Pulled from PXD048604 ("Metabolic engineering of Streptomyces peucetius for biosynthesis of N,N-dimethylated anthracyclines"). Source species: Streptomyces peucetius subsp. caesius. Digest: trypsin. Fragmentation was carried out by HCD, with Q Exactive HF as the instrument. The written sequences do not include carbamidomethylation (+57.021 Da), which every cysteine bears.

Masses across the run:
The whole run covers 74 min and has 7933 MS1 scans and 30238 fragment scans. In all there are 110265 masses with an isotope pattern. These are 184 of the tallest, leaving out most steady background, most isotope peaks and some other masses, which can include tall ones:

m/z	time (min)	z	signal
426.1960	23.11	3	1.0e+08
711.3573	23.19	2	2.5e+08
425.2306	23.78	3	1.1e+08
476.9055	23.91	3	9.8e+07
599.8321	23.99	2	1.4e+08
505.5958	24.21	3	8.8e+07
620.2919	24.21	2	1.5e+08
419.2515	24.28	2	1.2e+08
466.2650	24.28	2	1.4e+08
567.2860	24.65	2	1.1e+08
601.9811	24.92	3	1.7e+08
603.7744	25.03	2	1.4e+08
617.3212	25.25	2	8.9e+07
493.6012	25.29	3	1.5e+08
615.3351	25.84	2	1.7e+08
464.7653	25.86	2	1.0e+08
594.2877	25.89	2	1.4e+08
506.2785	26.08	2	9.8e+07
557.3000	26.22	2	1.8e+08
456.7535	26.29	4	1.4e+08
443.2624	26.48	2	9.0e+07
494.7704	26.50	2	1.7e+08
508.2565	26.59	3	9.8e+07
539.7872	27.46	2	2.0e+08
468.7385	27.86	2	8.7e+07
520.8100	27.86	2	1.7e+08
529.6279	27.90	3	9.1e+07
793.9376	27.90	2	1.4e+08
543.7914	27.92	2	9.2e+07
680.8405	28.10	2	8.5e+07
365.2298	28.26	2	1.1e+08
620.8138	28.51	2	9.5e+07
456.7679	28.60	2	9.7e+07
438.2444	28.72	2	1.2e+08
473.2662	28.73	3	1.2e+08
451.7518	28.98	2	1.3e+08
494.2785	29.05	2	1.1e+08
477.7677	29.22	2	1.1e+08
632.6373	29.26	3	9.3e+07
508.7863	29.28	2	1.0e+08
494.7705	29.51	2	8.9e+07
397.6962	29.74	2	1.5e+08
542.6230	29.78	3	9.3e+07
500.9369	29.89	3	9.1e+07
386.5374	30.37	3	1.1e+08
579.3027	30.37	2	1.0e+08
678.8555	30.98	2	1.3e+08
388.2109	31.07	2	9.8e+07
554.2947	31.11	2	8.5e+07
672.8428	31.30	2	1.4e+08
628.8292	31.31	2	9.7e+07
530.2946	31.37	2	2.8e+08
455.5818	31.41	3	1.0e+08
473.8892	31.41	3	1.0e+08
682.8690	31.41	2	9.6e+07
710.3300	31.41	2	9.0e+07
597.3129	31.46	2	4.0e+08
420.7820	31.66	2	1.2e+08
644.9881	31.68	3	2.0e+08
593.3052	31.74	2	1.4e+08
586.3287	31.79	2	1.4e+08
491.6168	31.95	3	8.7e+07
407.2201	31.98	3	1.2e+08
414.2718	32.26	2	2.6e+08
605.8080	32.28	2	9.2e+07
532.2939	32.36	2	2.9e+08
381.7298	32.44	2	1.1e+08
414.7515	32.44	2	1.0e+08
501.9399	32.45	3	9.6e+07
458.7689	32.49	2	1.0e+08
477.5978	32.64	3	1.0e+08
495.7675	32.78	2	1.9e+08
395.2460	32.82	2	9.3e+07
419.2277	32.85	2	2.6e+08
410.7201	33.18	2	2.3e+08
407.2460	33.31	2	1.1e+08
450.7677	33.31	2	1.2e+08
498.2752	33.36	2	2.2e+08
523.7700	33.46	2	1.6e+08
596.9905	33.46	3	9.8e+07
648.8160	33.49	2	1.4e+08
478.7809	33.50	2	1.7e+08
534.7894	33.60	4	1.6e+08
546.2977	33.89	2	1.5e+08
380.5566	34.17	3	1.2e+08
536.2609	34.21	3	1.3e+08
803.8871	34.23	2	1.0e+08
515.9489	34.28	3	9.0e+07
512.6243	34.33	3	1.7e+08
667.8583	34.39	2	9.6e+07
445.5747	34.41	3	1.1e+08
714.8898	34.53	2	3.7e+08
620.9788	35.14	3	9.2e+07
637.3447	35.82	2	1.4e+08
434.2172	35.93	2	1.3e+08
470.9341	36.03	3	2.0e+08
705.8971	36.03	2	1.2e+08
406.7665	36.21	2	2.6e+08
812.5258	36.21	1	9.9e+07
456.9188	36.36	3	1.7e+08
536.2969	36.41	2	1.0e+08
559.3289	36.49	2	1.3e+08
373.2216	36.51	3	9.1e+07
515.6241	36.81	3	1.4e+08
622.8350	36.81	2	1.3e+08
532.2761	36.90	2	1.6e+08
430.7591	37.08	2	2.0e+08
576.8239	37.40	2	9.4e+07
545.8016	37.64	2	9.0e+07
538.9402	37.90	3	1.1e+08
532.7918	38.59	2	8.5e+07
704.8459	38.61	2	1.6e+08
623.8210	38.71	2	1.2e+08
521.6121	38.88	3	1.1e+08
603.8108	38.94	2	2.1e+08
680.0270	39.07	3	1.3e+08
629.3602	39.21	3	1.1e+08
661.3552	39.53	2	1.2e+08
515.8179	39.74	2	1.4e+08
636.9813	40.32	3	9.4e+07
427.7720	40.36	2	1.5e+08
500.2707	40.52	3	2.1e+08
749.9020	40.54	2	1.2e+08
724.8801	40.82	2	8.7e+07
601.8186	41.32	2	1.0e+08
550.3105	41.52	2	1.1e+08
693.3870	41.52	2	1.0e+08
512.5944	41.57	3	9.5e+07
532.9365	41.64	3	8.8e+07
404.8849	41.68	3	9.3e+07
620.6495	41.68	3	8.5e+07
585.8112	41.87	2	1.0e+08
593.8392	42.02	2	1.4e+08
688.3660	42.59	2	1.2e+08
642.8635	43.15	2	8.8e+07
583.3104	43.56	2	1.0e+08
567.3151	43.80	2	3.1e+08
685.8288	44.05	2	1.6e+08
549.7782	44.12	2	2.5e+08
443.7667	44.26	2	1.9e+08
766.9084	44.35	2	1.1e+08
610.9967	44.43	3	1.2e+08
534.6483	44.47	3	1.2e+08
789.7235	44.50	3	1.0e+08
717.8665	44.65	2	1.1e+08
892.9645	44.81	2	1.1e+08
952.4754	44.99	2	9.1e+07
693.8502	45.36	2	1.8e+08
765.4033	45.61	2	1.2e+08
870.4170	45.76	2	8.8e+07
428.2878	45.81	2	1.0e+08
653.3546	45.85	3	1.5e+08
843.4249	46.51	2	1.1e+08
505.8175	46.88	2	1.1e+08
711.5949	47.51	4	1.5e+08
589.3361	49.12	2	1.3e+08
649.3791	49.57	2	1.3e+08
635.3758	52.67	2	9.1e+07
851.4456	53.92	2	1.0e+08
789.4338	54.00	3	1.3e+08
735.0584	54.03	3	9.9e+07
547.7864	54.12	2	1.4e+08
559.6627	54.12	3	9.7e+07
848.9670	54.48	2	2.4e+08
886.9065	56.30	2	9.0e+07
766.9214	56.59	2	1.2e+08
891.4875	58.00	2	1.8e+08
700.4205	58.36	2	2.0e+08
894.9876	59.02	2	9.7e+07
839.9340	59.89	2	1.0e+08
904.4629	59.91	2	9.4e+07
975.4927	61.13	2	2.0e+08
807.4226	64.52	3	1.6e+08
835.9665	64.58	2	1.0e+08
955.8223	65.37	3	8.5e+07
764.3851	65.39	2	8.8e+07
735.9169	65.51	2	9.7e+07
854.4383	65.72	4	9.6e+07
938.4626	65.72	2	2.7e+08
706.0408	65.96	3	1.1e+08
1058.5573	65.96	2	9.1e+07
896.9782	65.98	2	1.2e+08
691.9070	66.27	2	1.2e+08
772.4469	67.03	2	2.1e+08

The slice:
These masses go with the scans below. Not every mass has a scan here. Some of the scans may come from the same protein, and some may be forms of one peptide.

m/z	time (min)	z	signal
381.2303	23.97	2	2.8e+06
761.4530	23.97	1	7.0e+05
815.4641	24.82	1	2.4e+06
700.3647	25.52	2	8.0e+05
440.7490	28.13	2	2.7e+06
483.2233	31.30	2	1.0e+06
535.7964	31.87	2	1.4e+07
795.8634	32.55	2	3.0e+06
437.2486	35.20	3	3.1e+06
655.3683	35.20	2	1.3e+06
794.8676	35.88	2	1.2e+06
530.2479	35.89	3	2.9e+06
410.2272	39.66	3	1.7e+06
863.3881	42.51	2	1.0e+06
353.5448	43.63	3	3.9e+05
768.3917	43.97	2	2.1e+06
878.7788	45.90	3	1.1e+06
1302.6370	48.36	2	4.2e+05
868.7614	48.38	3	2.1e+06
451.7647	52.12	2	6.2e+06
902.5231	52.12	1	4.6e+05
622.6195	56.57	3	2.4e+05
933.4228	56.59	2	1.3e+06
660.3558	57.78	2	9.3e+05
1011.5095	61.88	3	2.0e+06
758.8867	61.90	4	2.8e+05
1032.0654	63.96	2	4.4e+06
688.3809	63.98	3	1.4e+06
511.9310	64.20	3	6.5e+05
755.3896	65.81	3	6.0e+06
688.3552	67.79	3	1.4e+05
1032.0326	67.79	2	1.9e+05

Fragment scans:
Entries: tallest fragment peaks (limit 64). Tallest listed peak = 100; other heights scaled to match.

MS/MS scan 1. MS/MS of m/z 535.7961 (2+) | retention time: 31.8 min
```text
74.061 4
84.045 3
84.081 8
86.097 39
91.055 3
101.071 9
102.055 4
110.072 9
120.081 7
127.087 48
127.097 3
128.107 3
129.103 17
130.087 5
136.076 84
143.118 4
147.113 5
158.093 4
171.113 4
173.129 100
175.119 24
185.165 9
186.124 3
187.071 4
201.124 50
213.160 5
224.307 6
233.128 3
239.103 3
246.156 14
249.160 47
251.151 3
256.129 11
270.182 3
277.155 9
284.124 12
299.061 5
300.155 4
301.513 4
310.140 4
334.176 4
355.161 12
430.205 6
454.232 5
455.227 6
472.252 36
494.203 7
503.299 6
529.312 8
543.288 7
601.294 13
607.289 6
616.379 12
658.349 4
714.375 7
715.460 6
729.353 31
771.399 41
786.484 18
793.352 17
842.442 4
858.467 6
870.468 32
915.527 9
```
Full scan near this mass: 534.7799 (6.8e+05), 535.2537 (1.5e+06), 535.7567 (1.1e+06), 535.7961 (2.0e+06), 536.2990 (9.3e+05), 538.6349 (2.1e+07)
Annotated peaks: 74.061 a1, 84.045 immonium E-H2O, 86.097 immonium L/I, 102.055 immonium E, 143.118 int. GL-CO, 158.093 y1-NH3, 171.113 int. GL, 173.129 a2, 175.119 y1, 201.124 b2, 246.156 y2, 270.182 int. VGL, 300.155 int. GLE, 455.227 y4-NH3, 472.252 y4, 601.294 y5, 714.375 y6, 771.399 y7, 870.468 y8
Suggested sequence: TVVGLEPEAR (high)

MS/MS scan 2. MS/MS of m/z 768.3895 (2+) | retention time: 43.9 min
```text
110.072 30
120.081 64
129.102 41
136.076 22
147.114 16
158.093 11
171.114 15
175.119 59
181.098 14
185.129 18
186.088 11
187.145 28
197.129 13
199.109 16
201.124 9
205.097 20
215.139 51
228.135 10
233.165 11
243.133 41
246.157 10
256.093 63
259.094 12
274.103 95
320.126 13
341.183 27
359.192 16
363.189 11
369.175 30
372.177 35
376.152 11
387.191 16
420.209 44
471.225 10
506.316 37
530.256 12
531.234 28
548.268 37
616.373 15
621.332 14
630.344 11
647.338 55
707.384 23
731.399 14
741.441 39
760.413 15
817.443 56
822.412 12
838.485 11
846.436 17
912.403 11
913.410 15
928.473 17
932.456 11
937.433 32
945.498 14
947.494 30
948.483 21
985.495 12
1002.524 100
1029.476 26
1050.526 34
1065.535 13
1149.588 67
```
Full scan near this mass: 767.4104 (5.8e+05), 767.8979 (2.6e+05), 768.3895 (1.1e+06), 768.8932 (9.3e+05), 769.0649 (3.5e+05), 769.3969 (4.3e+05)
Annotated peaks: 120.081 immonium F, 129.102 y1-H2O, 147.114 y1, 158.093 int. GQ-CO, 171.114 int. GI, 186.088 int. GQ, 187.145 int. TL-CO, 197.129 int. TL-H2O, 205.097 int. FG, 215.139 int. TL, 228.135 int. VQ, 256.093 b3-H2O, 274.103 b3, 359.192 a4, 363.189 y3, 369.175 b4-H2O, 387.191 b4, 420.209 y4, 530.256 y5-H2O, 531.234 y5-NH3, 548.268 y5, 647.338 y6, 760.413 y7, 817.443 y8, 928.473 y9-NH3, 945.498 y9, 985.495 y10-NH3, 1002.524 y10, 1149.588 y11
Suggested sequence: GDTLFGQGIVQGSEK (high)

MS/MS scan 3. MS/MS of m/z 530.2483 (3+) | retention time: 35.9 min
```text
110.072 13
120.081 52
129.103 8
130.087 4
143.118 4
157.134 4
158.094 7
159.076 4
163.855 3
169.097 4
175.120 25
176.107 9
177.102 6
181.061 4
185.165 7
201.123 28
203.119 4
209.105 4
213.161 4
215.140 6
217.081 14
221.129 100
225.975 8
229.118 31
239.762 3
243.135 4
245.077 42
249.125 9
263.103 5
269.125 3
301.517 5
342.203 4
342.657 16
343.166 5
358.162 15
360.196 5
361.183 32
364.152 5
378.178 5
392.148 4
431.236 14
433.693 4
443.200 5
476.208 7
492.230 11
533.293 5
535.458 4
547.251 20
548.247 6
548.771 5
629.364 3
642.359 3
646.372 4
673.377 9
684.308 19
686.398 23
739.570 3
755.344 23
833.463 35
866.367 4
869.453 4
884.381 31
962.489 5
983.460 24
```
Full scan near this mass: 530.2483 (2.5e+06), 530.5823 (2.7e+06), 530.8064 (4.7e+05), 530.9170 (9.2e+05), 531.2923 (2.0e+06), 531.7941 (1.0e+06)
Annotated peaks: 110.072 immonium H, 120.081 immonium F, 158.094 y1-NH3, 175.120 y1, 185.165 int. IV-CO, 201.123 int. VE-CO, 209.105 int. AH, 213.161 int. IV, 215.140 int. EI-CO, 217.081 int. DE-CO, 221.129 a2, 229.118 int. VE, 243.135 int. EI, 245.077 int. DE, 249.125 b2, 263.103 int. FD, 342.203 int. EIV, 342.657 y6(2+), 358.162 int. DEI, 361.183 y3, 364.152 b3, 378.178 y7(2+), 392.148 int. FDE, 433.693 y8-H2O(2+), 476.208 y4, 492.230 y9(2+), 547.251 y5, 548.771 y10(2+), 684.308 y6, 755.344 y7, 866.367 y8-H2O, 884.381 y8, 983.460 y9
Suggested sequence: TFDEIVEAHADGER (high)

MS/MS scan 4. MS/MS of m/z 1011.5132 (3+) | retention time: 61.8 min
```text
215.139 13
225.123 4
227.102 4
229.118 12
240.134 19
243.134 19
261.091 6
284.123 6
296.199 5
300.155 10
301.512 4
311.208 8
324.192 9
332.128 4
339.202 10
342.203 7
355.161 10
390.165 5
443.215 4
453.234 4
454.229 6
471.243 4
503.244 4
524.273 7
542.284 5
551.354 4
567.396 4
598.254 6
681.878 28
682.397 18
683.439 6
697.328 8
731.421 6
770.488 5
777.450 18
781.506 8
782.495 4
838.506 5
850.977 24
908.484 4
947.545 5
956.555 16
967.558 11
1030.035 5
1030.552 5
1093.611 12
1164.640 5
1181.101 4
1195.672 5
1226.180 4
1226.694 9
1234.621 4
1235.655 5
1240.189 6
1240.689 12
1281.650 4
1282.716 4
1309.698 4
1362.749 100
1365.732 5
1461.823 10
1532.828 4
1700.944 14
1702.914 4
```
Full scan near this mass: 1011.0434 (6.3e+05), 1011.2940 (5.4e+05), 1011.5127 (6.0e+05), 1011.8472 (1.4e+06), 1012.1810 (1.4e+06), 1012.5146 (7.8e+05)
Annotated peaks: 215.139 a2, 225.123 b2-H2O, 229.118 int. VE, 240.134 int. PAA, 243.134 b2, 261.091 int. ME, 284.123 int. DPA, 300.155 int. VEA, 324.192 b3-H2O, 332.128 int. EAM, 339.202 int. PAAV, 342.203 b3, 355.161 int. DPAA, 453.234 b4-H2O, 471.243 b4, 524.273 b5-H2O, 542.284 b5, 681.878 y13(2+), 731.421 y14(2+), 770.488 y7, 850.977 y17(2+), 908.484 y18(2+), 956.555 y9, 1030.035 y20(2+), 1093.611 y10, 1164.640 y11, 1281.650 y25(2+), 1362.749 y13, 1461.823 y14, 1532.828 y15, 1700.944 y17
Suggested sequence: ELVEAMETAGWDPAAVPTAHGEQVAAILR (high)

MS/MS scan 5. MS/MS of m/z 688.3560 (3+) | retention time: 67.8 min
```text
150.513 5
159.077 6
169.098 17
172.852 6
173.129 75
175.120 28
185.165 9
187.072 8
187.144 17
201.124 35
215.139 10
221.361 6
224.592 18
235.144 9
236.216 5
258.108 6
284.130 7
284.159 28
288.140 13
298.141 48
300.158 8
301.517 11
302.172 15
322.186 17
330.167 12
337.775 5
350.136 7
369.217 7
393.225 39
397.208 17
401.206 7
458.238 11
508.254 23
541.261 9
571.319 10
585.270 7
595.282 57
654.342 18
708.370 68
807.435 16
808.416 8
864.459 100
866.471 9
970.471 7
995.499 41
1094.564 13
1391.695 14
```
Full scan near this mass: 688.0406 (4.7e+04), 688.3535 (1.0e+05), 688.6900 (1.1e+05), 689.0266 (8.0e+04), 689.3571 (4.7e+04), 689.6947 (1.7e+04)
Annotated peaks: 159.077 int. DA-CO, 169.098 int. AP, 173.129 a2, 175.120 y1, 187.072 int. DA, 187.144 int. IT-CO, 201.124 b2, 215.139 int. IT, 258.108 int. DAA, 284.159 b3-H2O, 288.140 int. VMG, 298.141 y5(2+), 300.158 int. IDA, 302.172 b3, 330.167 int. TID, 350.136 int. SDF, 393.225 y3, 397.208 int. PAEV, 401.206 int. TIDA, 508.254 y4, 585.270 int. PAEVMG, 595.282 y5, 654.342 b7-H2O, 708.370 y6, 807.435 y7, 864.459 y8, 995.499 y9, 1094.564 y10, 1391.695 y13
Suggested sequence: SITIDAAPAEVMGVISDFAR (high)
Protein: SRPBCC family protein (OGH68_09335, A0ABY6I746)

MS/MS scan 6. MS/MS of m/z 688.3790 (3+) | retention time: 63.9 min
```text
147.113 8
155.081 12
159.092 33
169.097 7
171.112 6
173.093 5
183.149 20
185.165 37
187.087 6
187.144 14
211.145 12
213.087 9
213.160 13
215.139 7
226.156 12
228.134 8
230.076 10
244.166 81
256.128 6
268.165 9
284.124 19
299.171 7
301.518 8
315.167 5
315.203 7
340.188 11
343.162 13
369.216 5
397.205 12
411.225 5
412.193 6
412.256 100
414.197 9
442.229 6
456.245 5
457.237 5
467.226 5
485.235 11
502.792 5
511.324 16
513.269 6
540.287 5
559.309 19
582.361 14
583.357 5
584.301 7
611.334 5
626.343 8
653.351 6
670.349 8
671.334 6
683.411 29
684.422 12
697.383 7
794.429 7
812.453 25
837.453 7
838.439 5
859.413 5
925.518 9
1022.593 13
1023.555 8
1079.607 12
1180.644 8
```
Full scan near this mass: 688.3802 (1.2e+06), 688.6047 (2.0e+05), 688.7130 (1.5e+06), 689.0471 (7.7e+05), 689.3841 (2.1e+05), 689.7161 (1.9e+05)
Annotated peaks: 147.113 y1, 155.081 int. GP, 159.092 immonium W, 169.097 int. PA, 171.112 int. GL, 173.093 int. TA, 183.149 int. PL-CO, 185.165 a2, 211.145 int. PL, 213.160 b2, 226.156 y2-H2O, 228.134 int. GGL, 230.076 int. DGG, 244.166 y2, 256.128 int. TGP, 268.165 int. GPL, 299.171 int. GGLA, 315.203 y3, 340.188 int. PLE, 343.162 int. LDGG, 369.216 int. TGPL, 397.205 int. GPLE, 412.256 y4, 442.229 b5, 502.792 y10-H2O(2+), 511.324 y5, 582.361 y6, 626.343 b7, 683.411 y7, 697.383 b8, 812.453 y8, 1022.593 y10, 1079.607 y11, 1180.644 y12
Suggested sequence: VLDGGLAAWTGPLETAVPAPK (high)

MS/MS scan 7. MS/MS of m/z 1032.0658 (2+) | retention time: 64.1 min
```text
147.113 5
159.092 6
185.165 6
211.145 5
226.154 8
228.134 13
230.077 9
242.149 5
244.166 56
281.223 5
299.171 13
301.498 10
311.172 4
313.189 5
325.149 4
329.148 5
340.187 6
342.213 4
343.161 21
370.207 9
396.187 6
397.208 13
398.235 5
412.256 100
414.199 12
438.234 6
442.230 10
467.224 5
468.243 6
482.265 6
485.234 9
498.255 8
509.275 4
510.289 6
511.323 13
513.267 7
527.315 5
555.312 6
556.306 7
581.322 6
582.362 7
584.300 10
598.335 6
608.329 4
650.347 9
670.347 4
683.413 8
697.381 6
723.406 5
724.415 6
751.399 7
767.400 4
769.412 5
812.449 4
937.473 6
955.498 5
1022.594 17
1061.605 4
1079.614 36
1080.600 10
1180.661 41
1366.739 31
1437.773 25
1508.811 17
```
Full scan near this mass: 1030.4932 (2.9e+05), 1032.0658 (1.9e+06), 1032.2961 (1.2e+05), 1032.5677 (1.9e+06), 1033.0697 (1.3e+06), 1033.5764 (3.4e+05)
The same neutral mass as scan 6, in a different charge state and at about the same time. Recurring here: scan 6's y4, y5, y6, y7, y8, y10, y11 and y12.
Annotated peaks: 147.113 y1, 159.092 immonium W, 185.165 a2, 211.145 int. PL, 226.154 y2-H2O, 228.134 int. GGL, 230.077 int. DGG, 242.149 int. GLA, 244.166 y2, 299.171 int. GGLA, 313.189 int. GLAA, 340.187 int. PLE, 343.161 int. LDGG, 397.208 int. GPLE, 412.256 y4, 442.230 b5, 511.323 y5, 527.315 a6, 555.312 b6, 582.362 y6, 683.413 y7, 697.381 b8, 812.449 y8, 1022.594 y10, 1061.605 y11-H2O, 1079.614 y11, 1180.661 y12, 1366.739 y13, 1437.773 y14, 1508.811 y15
Suggested sequence: VLDGGLAAWTGPLETAVPAPK (high)

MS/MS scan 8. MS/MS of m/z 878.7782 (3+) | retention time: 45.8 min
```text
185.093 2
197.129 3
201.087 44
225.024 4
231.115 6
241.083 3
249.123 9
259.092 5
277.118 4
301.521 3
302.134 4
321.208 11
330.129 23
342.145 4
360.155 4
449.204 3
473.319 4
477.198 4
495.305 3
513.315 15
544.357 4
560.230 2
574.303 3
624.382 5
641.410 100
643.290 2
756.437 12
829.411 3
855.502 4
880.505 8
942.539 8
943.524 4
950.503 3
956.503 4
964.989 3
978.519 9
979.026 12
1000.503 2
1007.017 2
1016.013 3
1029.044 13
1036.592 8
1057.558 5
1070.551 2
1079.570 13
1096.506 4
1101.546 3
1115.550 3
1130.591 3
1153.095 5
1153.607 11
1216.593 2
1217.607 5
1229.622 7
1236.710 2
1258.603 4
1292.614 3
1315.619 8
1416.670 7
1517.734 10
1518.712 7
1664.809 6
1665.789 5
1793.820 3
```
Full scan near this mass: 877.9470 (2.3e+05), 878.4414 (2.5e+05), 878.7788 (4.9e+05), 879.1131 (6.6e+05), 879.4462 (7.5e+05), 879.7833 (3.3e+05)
Annotated peaks: 197.129 int. PV, 201.087 b2, 241.083 int. EE-H2O, 249.123 int. FT, 259.092 int. EE, 277.118 int. EF, 302.134 a3, 321.208 y6(2+), 330.129 b3, 449.204 a4, 473.319 y4, 477.198 b4, 495.305 int. PAAVR, 544.357 y5, 560.230 b5-H2O, 624.382 y6-NH3, 641.410 y6, 756.437 y7, 855.502 y8, 942.539 y9, 978.519 y19(2+), 979.026 y19(2+)+i, 1029.044 y20(2+), 1057.558 y10, 1070.551 y21-H2O(2+), 1079.570 y21(2+), 1096.506 b10, 1153.095 y22(2+), 1229.622 y12
Suggested sequence: AEEFTTGGFRPVIGDDSVDPAAVRK (high)

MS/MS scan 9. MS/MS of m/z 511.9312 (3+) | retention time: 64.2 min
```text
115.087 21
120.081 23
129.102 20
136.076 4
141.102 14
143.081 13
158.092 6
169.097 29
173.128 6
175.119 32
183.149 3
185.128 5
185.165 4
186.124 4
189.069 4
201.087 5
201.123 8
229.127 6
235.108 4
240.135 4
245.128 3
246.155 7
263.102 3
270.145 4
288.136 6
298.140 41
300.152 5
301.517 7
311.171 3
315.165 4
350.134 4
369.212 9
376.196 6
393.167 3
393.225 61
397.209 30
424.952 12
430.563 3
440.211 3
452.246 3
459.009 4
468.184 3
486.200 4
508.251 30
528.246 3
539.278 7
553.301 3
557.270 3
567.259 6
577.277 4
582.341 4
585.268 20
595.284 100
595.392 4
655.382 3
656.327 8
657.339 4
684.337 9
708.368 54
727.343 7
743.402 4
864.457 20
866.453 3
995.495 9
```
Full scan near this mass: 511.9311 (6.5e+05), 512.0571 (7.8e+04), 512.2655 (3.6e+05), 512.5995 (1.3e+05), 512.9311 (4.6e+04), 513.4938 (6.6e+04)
Against scan 5, the neutral mass is about 529.27 Da lighter. Shared peaks include scan 5's y1, y3, y4, y5, y6, y8 and y9.
Annotated peaks: 115.087 a2, 120.081 immonium F, 141.102 int. AP-CO, 143.081 b2, 158.092 y1-NH3, 169.097 int. AP, 173.128 int. IS-CO, 175.119 y1, 189.069 int. MG, 201.087 int. AE, 201.123 int. IS, 229.127 y2-NH3, 235.108 int. DF-CO, 240.135 b3, 246.155 y2, 263.102 int. DF, 288.136 int. VMG, 298.140 int. PAE, 311.171 b4, 350.134 int. SDF, 376.196 y3-NH3, 393.225 y3, 397.209 int. PAEV, 440.211 b5, 508.251 y4, 528.246 int. PAEVM, 539.278 b6, 577.277 y5-H2O, 585.268 int. PAEVMG, 595.284 y5, 708.368 y6, 727.343 b8, 864.457 y8, 995.495 y9
Suggested sequence: AAPAEVMGVISDFAR (high)
Protein: SRPBCC family protein (OGH68_09335, A0ABY6I746)

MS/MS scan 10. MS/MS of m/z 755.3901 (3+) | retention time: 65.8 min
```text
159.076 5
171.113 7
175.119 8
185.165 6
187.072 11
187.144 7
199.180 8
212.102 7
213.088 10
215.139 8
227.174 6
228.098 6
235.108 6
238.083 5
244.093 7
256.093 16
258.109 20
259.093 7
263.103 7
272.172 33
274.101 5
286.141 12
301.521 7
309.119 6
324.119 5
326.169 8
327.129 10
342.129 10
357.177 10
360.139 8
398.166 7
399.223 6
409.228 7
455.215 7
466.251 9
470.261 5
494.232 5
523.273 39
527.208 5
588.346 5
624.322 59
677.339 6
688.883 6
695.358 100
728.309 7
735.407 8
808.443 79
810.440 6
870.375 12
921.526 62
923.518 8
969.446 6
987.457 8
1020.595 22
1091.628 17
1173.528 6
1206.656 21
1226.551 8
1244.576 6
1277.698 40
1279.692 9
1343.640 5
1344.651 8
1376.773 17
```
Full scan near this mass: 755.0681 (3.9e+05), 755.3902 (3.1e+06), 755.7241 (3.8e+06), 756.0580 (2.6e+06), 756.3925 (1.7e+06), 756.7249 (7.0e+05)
Annotated peaks: 159.076 int. GT, 171.113 int. VA, 175.119 y1, 187.072 int. AD, 187.144 int. TL-CO, 199.180 int. LI-CO, 215.139 int. TL, 227.174 int. LI, 244.093 int. ADG, 256.093 int. DGT-H2O, 258.109 b3, 259.093 int. EE, 272.172 y2, 274.101 int. DGT, 286.141 int. VAD, 342.129 int. TEE-H2O, 357.177 int. VADA, 360.139 int. TEE, 398.166 b5-H2O, 399.223 int. LVAD, 409.228 y3, 466.251 y4, 523.273 y5, 527.208 b6-H2O, 624.322 y6, 688.883 y14(2+), 695.358 y7, 808.443 y8, 921.526 y9, 969.446 b10-H2O, 987.457 b10, 1020.595 y10, 1091.628 y11, 1173.528 b12, 1206.656 y12, 1226.551 b13-H2O, 1277.698 y13, 1343.640 b14, 1344.651 b14+i, 1376.773 y14
Suggested sequence: AADGTEETLVADAVLIATGGHPR (medium); AADGTEETIVADAVLIATGGHPR (very low)
These differ only by I and L, which have the same mass.
Protein: NAD(P)H-quinone dehydrogenase (OGH68_23020, A0ABY6IAM4)

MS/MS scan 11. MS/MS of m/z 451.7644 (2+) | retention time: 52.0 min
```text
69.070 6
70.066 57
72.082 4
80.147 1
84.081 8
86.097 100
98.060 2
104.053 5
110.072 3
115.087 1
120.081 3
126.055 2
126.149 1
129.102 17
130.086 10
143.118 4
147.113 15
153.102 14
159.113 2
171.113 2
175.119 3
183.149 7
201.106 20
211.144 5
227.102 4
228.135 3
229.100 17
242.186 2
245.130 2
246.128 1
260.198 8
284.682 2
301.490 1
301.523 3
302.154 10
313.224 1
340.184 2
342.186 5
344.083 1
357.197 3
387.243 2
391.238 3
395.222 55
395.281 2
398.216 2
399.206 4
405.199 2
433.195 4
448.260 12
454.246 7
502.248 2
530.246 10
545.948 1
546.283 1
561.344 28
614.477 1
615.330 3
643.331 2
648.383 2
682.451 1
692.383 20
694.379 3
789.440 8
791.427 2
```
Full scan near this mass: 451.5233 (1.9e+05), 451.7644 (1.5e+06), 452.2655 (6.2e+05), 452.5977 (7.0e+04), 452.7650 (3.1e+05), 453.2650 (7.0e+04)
Annotated peaks: 70.066 immonium P, 84.081 immonium K-NH3, 86.097 immonium L/I, 104.053 immonium M, 129.102 y1-H2O, 130.086 y1-NH3, 143.118 int. LG-CO, 147.113 y1, 171.113 int. LG, 183.149 a2, 201.106 int. PM-CO, 211.144 b2, 229.100 int. PM, 242.186 y2-H2O, 245.130 int. ML, 260.198 y2, 302.154 int. MLG, 342.186 b3, 391.238 y3, 395.222 y7(2+), 399.206 int. PMLG, 433.195 int. MLGM, 448.260 y4, 530.246 int. PMLGM, 561.344 y5, 643.331 b6, 692.383 y6, 789.440 y7
Suggested sequence: IPMLGMIK (high)
Protein: SRPBCC family protein (OGH68_09335, A0ABY6I746)

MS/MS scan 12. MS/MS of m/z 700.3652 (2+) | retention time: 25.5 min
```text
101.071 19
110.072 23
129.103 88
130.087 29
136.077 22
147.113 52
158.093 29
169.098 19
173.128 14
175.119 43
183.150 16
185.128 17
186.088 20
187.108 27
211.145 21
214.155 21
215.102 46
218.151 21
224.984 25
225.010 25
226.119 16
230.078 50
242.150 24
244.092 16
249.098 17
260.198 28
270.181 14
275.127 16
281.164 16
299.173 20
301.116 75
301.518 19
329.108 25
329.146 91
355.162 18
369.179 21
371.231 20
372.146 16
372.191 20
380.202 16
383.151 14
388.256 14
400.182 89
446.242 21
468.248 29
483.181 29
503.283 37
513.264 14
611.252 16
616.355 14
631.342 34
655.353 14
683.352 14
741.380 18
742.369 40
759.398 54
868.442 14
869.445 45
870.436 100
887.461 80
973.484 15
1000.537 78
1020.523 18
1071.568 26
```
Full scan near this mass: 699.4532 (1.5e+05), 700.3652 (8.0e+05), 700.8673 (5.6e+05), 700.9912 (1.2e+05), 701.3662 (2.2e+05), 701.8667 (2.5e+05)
Annotated peaks: 101.071 immonium Q, 129.103 y1-H2O, 130.087 y1-NH3, 147.113 y1, 158.093 int. NA-CO, 185.128 int. AI, 186.088 int. NA, 187.108 a2, 214.155 int. IQ-CO, 215.102 b2, 230.078 int. DN, 242.150 int. IQ, 244.092 int. QD, 260.198 y2, 299.173 int. NAI, 301.116 int. DNA, 329.146 b3, 371.231 y3-NH3, 380.202 y6(2+), 383.151 b4-NH3, 388.256 y3, 400.182 b4, 503.283 y4, 513.264 b5, 631.342 y5, 741.380 y6-H2O, 742.369 y6-NH3, 759.398 y6, 869.445 y7-H2O, 870.436 y7-NH3, 887.461 y7, 1000.537 y8, 1071.568 y9
Suggested sequence: VDNAIQQQDQLK (high)
Protein: non-specific serine/threonine protein kinase (OGH68_12155, A0ABY6I8I1)

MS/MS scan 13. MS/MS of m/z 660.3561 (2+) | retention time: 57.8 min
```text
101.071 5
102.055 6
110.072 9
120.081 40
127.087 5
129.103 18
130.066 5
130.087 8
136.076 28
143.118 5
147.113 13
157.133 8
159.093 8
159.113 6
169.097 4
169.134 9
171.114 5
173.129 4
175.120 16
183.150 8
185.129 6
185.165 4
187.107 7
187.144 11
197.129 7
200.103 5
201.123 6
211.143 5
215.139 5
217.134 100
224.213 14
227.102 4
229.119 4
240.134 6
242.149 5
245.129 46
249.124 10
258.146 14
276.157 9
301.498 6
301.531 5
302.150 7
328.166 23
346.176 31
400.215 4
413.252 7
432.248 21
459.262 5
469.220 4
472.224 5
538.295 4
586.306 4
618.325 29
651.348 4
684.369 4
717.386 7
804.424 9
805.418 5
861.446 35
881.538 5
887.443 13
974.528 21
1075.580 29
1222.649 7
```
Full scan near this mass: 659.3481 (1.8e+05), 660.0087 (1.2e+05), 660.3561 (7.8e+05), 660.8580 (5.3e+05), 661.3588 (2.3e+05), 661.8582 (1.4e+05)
Annotated peaks: -
Suggested sequence: no peptide assigned

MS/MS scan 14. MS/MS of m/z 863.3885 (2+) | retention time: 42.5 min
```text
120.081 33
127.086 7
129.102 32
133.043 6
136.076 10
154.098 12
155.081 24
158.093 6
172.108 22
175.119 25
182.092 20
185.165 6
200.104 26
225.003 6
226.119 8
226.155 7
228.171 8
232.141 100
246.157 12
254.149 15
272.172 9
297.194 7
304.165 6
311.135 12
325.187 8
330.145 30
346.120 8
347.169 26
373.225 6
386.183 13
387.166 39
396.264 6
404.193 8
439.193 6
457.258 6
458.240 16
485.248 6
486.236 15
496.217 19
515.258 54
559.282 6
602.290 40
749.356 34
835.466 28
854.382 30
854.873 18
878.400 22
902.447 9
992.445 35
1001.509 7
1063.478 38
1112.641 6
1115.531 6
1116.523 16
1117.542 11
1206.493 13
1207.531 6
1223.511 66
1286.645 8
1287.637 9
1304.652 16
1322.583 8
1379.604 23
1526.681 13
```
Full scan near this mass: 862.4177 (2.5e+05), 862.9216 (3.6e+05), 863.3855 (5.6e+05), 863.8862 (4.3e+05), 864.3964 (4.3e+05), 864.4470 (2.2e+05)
Annotated peaks: 120.081 immonium F, 133.043 immonium C(cam), 158.093 y1-NH3, 172.108 a2, 175.119 y1, 182.092 b2-H2O, 200.104 b2, 232.141 y2, 304.165 int. FGV, 330.145 b3-NH3, 346.120 int. CAN, 347.169 b3, 386.183 b4-H2O, 387.166 b4-NH3, 404.193 b4, 485.248 b5-H2O, 486.236 b5-NH3, 515.258 y5, 602.290 y6, 749.356 y7, 854.382 precursor-H2O(2+), 854.873 precursor-NH3(2+), 878.400 y8, 992.445 y9, 1063.478 y10, 1206.493 y11-NH3, 1223.511 y11, 1322.583 y12, 1379.604 b13, 1526.681 y14
Suggested sequence: QAFGVCANEFSPADGR (high)
Protein: DUF3027 domain-containing protein (OGH68_16160, A0ABY6I785)

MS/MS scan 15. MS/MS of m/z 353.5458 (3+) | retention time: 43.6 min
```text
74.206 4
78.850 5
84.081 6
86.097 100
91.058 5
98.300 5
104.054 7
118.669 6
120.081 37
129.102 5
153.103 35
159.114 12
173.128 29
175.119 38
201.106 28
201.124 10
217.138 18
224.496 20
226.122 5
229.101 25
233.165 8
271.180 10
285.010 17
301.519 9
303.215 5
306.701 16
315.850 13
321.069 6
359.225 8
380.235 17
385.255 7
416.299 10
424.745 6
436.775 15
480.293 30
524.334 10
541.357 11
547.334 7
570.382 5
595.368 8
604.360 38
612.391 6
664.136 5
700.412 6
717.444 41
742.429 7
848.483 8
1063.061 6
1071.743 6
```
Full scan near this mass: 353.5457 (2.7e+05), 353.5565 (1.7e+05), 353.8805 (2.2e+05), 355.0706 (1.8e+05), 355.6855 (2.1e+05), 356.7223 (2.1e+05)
Compared with scan 11, this peptide measures about 156.10 Da heavier. Moved by the same mass: that scan's y1 to 303.215 (y2 here), y2 to 416.299 (y3 here), y3 to 547.334 (y4 here), y4 to 604.360 (y5 here), y5 to 717.444 (y6 here).
Annotated peaks: 84.081 immonium K-NH3, 86.097 immonium L/I, 104.054 immonium M, 175.119 y1, 303.215 y2, 315.850 y8(3+), 359.225 y6(2+), 416.299 y3, 424.745 y7(2+), 547.334 y4, 604.360 y5, 700.412 y6-NH3, 717.444 y6, 848.483 y7
Suggested sequence: IPMLGMIKR (high)
Protein: SRPBCC family protein (OGH68_09335, A0ABY6I746)

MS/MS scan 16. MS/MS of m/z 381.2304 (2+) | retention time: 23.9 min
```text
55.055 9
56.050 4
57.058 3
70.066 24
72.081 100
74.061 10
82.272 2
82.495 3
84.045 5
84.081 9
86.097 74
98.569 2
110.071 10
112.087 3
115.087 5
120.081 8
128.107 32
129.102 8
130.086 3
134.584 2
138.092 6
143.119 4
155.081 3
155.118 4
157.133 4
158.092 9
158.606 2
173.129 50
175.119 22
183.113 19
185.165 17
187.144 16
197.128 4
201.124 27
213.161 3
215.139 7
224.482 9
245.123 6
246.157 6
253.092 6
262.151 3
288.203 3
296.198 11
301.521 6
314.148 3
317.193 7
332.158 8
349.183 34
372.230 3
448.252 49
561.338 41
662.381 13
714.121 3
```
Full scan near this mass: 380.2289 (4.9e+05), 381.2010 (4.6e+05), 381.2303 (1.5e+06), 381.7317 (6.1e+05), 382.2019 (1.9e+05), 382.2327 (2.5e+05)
Annotated peaks: 72.081 immonium V, 74.061 immonium T, 86.097 immonium L/I, 112.087 immonium R-NH3, 158.092 y1-NH3, 173.129 a2, 175.119 y1, 183.113 b2-H2O, 185.165 int. LV-CO, 187.144 int. TL-CO, 197.128 int. TL-H2O, 201.124 b2, 213.161 int. LV, 215.139 int. TL, 245.123 y2-NH3, 262.151 y2, 296.198 b3-H2O, 332.158 y3-NH3, 349.183 y3, 448.252 y4, 561.338 y5, 662.381 y6
Suggested sequence: VTLVSSR (high)
Protein: NAD(P)H-quinone dehydrogenase (OGH68_23020, A0ABY6IAM4)

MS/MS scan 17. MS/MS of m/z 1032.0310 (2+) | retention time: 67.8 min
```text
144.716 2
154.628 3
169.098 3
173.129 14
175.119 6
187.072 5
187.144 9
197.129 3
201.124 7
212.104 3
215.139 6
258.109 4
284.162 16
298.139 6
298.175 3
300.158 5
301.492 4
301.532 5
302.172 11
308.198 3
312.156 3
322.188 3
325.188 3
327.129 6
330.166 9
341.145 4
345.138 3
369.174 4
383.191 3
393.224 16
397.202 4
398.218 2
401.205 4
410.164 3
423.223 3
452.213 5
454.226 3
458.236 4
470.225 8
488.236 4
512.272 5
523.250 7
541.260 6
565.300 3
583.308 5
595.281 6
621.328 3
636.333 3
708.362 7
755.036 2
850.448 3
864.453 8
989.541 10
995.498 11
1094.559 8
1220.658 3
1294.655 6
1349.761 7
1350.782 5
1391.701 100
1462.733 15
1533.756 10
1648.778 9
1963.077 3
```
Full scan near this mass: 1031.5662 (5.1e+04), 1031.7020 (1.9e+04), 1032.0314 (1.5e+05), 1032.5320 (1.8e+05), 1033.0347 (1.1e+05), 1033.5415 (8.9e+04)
The same neutral mass as scan 5, at another charge and at about the same time. Recurring here: scan 5's y1, y3, y5, y6, y8, y9, y10 and y13.
Annotated peaks: 169.098 int. AP, 173.129 a2, 175.119 y1, 187.072 int. DA, 187.144 int. IT-CO, 197.129 int. IT-H2O, 201.124 b2, 215.139 int. IT, 258.109 int. DAA, 284.162 b3-H2O, 298.139 int. PAE, 302.172 b3, 312.156 int. TID-H2O, 330.166 int. TID, 369.174 int. APAE, 393.224 y3, 401.205 int. TIDA, 512.272 b5-H2O, 583.308 b6-H2O, 595.281 y5, 708.362 y6, 864.453 y8, 995.498 y9, 1094.559 y10, 1294.655 y12, 1391.701 y13, 1462.733 y14, 1533.756 y15, 1648.778 y16
Suggested sequence: SITIDAAPAEVMGVISDFAR (high)
Protein: SRPBCC family protein (OGH68_09335, A0ABY6I746)

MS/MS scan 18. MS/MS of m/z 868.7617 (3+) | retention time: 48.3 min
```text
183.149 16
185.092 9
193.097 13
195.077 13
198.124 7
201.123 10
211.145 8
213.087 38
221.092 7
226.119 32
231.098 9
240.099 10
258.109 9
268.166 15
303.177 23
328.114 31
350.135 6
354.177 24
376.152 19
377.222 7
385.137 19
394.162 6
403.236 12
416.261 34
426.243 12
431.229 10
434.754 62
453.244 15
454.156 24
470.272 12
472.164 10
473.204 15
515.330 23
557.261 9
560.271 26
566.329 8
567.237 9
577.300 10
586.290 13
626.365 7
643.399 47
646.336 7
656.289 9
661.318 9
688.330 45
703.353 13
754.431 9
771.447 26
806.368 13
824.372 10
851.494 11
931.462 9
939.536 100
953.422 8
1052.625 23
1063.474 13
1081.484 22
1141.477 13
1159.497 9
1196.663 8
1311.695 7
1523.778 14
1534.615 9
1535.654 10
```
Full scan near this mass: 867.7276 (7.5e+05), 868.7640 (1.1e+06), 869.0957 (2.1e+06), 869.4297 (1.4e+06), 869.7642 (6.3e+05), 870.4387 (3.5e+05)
Annotated peaks: 183.149 int. PL-CO, 193.097 int. GY-CO, 198.124 int. QP-CO, 201.123 int. SL, 211.145 int. PL, 213.087 b2-H2O, 221.092 int. GY, 226.119 int. QP, 231.098 b2, 240.099 int. EQ-H2O, 258.109 int. EQ, 268.166 int. PLG, 303.177 y2, 328.114 int. PDD, 350.135 int. GYE, 354.177 int. PQQ, 376.152 b3-H2O, 385.137 int. PDDG, 394.162 b3, 416.261 y3, 426.243 y7-NH3(2+), 431.229 int. YPLG, 434.754 y7(2+), 453.244 int. PQQV, 470.272 y8(2+), 472.164 int. PDDGS, 473.204 b4-H2O, 515.330 y4, 560.271 int. PLGYE, 566.329 int. PQQVI, 586.290 b5-H2O, 626.365 y5-NH3, 661.318 b6, 688.330 int. PLGYEQ, 771.447 y6, 806.368 b7-H2O, 824.372 b7, 939.536 y8, 953.422 b8, 1052.625 y9, 1063.474 b9-H2O, 1081.484 b9, 1196.663 y11, 1311.695 y12, 1523.778 y14, 1534.615 b14-H2O
Suggested sequence: ETYPLGYEQPDDGSLAPQQVIQR (high)

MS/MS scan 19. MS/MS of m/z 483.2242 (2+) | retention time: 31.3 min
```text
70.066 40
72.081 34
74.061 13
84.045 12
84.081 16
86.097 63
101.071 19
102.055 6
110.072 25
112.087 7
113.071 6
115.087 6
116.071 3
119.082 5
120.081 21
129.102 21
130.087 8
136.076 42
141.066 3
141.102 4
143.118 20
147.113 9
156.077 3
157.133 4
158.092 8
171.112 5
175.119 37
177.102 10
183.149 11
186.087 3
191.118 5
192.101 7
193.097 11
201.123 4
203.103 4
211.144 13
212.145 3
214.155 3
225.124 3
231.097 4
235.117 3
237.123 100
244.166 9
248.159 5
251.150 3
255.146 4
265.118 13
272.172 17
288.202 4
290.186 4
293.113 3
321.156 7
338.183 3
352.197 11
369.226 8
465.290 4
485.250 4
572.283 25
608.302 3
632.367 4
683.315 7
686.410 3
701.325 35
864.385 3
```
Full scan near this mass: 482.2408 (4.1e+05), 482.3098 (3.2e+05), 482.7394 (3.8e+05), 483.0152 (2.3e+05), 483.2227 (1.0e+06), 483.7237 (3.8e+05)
Annotated peaks: 74.061 a1, 84.045 immonium E-H2O, 102.055 immonium E, 112.087 immonium R-NH3, 120.081 immonium F, 136.076 immonium Y, 158.092 y1-NH3, 175.119 y1, 237.123 a2, 265.118 b2, 321.156 y2-NH3, 338.183 y2, 485.250 y3, 572.283 y4, 683.315 y5-H2O, 701.325 y5, 864.385 y6
Suggested sequence: TYESFYR (high)
Protein: non-specific serine/threonine protein kinase (OGH68_12155, A0ABY6I8I1)

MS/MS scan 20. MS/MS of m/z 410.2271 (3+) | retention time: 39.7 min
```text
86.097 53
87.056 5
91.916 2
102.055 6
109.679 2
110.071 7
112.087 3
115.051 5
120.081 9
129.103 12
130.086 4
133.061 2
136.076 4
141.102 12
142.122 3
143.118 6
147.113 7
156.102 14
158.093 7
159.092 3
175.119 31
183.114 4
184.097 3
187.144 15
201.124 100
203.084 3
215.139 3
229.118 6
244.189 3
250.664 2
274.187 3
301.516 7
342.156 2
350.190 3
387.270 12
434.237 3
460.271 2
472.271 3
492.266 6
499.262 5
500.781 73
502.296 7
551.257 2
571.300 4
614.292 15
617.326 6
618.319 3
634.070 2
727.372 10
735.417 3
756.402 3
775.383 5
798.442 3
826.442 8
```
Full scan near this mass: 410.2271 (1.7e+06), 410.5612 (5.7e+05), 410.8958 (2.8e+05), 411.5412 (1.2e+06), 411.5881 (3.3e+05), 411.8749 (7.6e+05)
Annotated peaks: 86.097 immonium L/I, 87.056 int. GG-CO, 112.087 immonium R-NH3, 115.051 int. GG, 158.093 y1-NH3, 175.119 y1, 201.124 a2, 229.118 b2, 274.187 y2, 387.270 y3, 472.271 y8(2+), 492.266 y9-NH3(2+), 500.781 y9(2+), 502.296 y4, 617.326 y5, 727.372 b7, 756.402 y6-NH3
Suggested sequence: DIGGLRDDLVR (high)

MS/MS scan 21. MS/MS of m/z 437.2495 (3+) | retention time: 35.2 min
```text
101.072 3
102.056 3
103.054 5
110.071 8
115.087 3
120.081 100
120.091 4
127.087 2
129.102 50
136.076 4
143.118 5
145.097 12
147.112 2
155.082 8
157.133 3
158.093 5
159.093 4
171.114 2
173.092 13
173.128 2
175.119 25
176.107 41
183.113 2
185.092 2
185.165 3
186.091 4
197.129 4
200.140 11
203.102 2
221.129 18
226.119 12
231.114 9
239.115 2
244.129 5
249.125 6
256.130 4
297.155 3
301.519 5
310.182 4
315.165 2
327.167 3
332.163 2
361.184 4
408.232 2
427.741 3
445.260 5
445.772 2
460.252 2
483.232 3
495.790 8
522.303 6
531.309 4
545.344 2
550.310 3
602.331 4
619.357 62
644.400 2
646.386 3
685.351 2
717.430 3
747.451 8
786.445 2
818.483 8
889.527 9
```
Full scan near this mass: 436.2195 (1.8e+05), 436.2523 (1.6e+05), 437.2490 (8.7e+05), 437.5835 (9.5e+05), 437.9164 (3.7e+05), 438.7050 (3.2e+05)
Annotated peaks: 120.081 immonium F, 145.097 int. TA-CO, 155.082 int. TA-H2O, 158.093 y1-NH3, 173.092 int. TA, 175.119 y1, 185.092 int. PS, 200.140 int. AK, 221.129 a2, 226.119 int. ATA-H2O, 231.114 b2-H2O, 244.129 int. ATA, 249.125 b2, 310.182 y5(2+), 315.165 int. ATAA, 332.163 int. PSF, 460.252 int. KPSF, 495.790 y9(2+), 522.303 y4, 531.309 y10(2+), 602.331 y5-NH3, 619.357 y5, 747.451 y6, 818.483 y7, 889.527 y8
Suggested sequence: FTATAAKPSFIR (high)

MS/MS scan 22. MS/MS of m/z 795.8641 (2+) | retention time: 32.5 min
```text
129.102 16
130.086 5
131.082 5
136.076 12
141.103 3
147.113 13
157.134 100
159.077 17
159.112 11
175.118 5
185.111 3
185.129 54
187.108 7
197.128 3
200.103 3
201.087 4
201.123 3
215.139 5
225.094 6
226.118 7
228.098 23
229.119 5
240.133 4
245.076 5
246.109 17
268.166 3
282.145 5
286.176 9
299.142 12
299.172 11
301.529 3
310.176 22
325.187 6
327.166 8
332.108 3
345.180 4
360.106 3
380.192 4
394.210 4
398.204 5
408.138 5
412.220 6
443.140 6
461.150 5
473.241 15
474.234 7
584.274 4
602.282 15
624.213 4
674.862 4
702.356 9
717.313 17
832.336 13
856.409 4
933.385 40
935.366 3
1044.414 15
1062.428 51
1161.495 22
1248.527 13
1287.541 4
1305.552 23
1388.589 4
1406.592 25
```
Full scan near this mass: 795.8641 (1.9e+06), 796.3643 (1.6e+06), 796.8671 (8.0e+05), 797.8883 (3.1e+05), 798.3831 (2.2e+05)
Annotated peaks: 129.102 y1-H2O, 130.086 y1-NH3, 131.082 int. TG-CO, 136.076 immonium Y, 147.113 y1, 157.134 a2, 159.077 int. TG, 159.112 int. SV-CO, 185.129 b2, 187.108 int. SV, 197.128 int. IT-H2O, 201.123 int. VE-CO, 215.139 int. IT, 228.098 int. TGS-H2O, 229.119 int. VE, 245.076 int. DE, 246.109 int. TGS, 268.166 b3-H2O, 286.176 b3, 310.176 y2, 325.187 b4-H2O, 332.108 int. TDD, 345.180 int. TGSV, 360.106 int. DDE, 408.138 int. DEY, 412.220 b5-H2O, 461.150 int. ETDD, 473.241 y3, 584.274 y4-H2O, 602.282 y4, 717.313 y5, 832.336 y6, 856.409 b9-H2O, 933.385 y7, 1044.414 y8-H2O, 1062.428 y8, 1161.495 y9, 1248.527 y10, 1287.541 y11-H2O, 1305.552 y11, 1388.589 y12-H2O, 1406.592 y12
Suggested sequence: AITGSVETDDEYYK (high)

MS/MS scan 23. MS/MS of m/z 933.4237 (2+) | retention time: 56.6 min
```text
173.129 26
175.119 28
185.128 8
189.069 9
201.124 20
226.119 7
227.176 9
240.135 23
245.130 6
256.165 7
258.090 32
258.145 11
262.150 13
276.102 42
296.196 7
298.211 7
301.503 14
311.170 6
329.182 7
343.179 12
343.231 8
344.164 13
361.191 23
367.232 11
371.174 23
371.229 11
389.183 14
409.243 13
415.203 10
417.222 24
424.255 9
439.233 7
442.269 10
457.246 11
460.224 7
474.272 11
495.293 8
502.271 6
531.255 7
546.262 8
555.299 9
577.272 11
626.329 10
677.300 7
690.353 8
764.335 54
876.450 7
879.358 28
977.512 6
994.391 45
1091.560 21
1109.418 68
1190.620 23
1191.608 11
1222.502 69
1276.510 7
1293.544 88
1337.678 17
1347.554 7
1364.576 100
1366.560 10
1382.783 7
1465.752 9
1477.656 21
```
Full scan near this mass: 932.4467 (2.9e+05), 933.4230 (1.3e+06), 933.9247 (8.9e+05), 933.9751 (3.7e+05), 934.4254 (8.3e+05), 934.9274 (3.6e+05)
Annotated peaks: 173.129 int. SL-CO, 175.119 y1, 185.128 int. LA, 189.069 b2, 201.124 int. SL, 227.176 int. LL, 240.135 int. GSL-H2O, 256.165 int. LAA, 258.090 b3-H2O, 258.145 int. GSL, 276.102 b3, 298.211 int. LLA, 361.191 a4, 371.174 b4-H2O, 371.229 int. GSLL, 389.183 b4, 417.222 y3, 474.272 a5, 502.271 b5, 546.262 y4, 555.299 b6-H2O, 626.329 b7-H2O, 677.300 y5, 764.335 y6, 879.358 y7, 994.391 y8, 1109.418 y9, 1222.502 y10, 1276.510 y11-NH3, 1293.544 y11, 1347.554 y12-NH3, 1364.576 y12, 1477.656 y13
Suggested sequence: MGSLLAALDDDSMENQR (high)

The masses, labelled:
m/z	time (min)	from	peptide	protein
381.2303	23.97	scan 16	VTLVSSR	NAD(P)H-quinone dehydrogenase (A0ABY6IAM4)
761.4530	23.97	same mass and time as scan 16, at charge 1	VTLVSSR	NAD(P)H-quinone dehydrogenase (A0ABY6IAM4)
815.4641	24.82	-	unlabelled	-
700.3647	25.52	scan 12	VDNAIQQQDQLK	non-specific serine/threonine protein kinase (A0ABY6I8I1)
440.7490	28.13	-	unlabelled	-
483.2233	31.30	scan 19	TYESFYR	non-specific serine/threonine protein kinase (A0ABY6I8I1)
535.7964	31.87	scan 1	TVVGLEPEAR	-
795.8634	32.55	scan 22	AITGSVETDDEYYK	-
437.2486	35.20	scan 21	FTATAAKPSFIR	-
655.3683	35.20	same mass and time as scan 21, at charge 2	FTATAAKPSFIR	-
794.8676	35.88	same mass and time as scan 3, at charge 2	TFDEIVEAHADGER	-
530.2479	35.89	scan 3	TFDEIVEAHADGER	-
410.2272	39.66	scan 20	DIGGLRDDLVR	-
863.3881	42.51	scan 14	QAFGVCANEFSPADGR	DUF3027 domain-containing protein (A0ABY6I785)
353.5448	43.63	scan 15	IPMLGMIKR	SRPBCC family protein (A0ABY6I746)
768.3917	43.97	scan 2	GDTLFGQGIVQGSEK	-
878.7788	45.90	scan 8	AEEFTTGGFRPVIGDDSVDPAAVRK	-
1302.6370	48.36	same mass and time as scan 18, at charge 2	ETYPLGYEQPDDGSLAPQQVIQR	-
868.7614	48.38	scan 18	ETYPLGYEQPDDGSLAPQQVIQR	-
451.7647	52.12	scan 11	IPMLGMIK	SRPBCC family protein (A0ABY6I746)
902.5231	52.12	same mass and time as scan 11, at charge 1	IPMLGMIK	SRPBCC family protein (A0ABY6I746)
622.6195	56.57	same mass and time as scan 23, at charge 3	MGSLLAALDDDSMENQR	-
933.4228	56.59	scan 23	MGSLLAALDDDSMENQR	-
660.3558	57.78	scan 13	unlabelled	-
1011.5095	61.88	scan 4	ELVEAMETAGWDPAAVPTAHGEQVAAILR	-
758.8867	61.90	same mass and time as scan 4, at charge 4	ELVEAMETAGWDPAAVPTAHGEQVAAILR	-
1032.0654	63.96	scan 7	VLDGGLAAWTGPLETAVPAPK	-
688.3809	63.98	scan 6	VLDGGLAAWTGPLETAVPAPK	-
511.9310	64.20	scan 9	AAPAEVMGVISDFAR	SRPBCC family protein (A0ABY6I746)
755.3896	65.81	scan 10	AADGTEETLVADAVLIATGGHPR (I or L uncertain)	NAD(P)H-quinone dehydrogenase (A0ABY6IAM4)
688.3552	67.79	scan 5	SITIDAAPAEVMGVISDFAR	SRPBCC family protein (A0ABY6I746)
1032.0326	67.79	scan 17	SITIDAAPAEVMGVISDFAR	SRPBCC family protein (A0ABY6I746)

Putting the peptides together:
- Scans 5, 9, 11, 15 and 17: 4 peptides of SRPBCC family protein (OGH68_09335, A0ABY6I746). These scans cover residues 8-27 and 117-125 of its 149 residues.
- Scans 10 and 16: 2 peptides of NAD(P)H-quinone dehydrogenase (OGH68_23020, A0ABY6IAM4). These scans cover residues 141-163 and 214-220 of its 479 residues.
- Scans 12 and 19: 2 peptides of non-specific serine/threonine protein kinase (OGH68_12155, A0ABY6I8I1). These scans cover residues 331-342 and 417-423 of its 886 residues.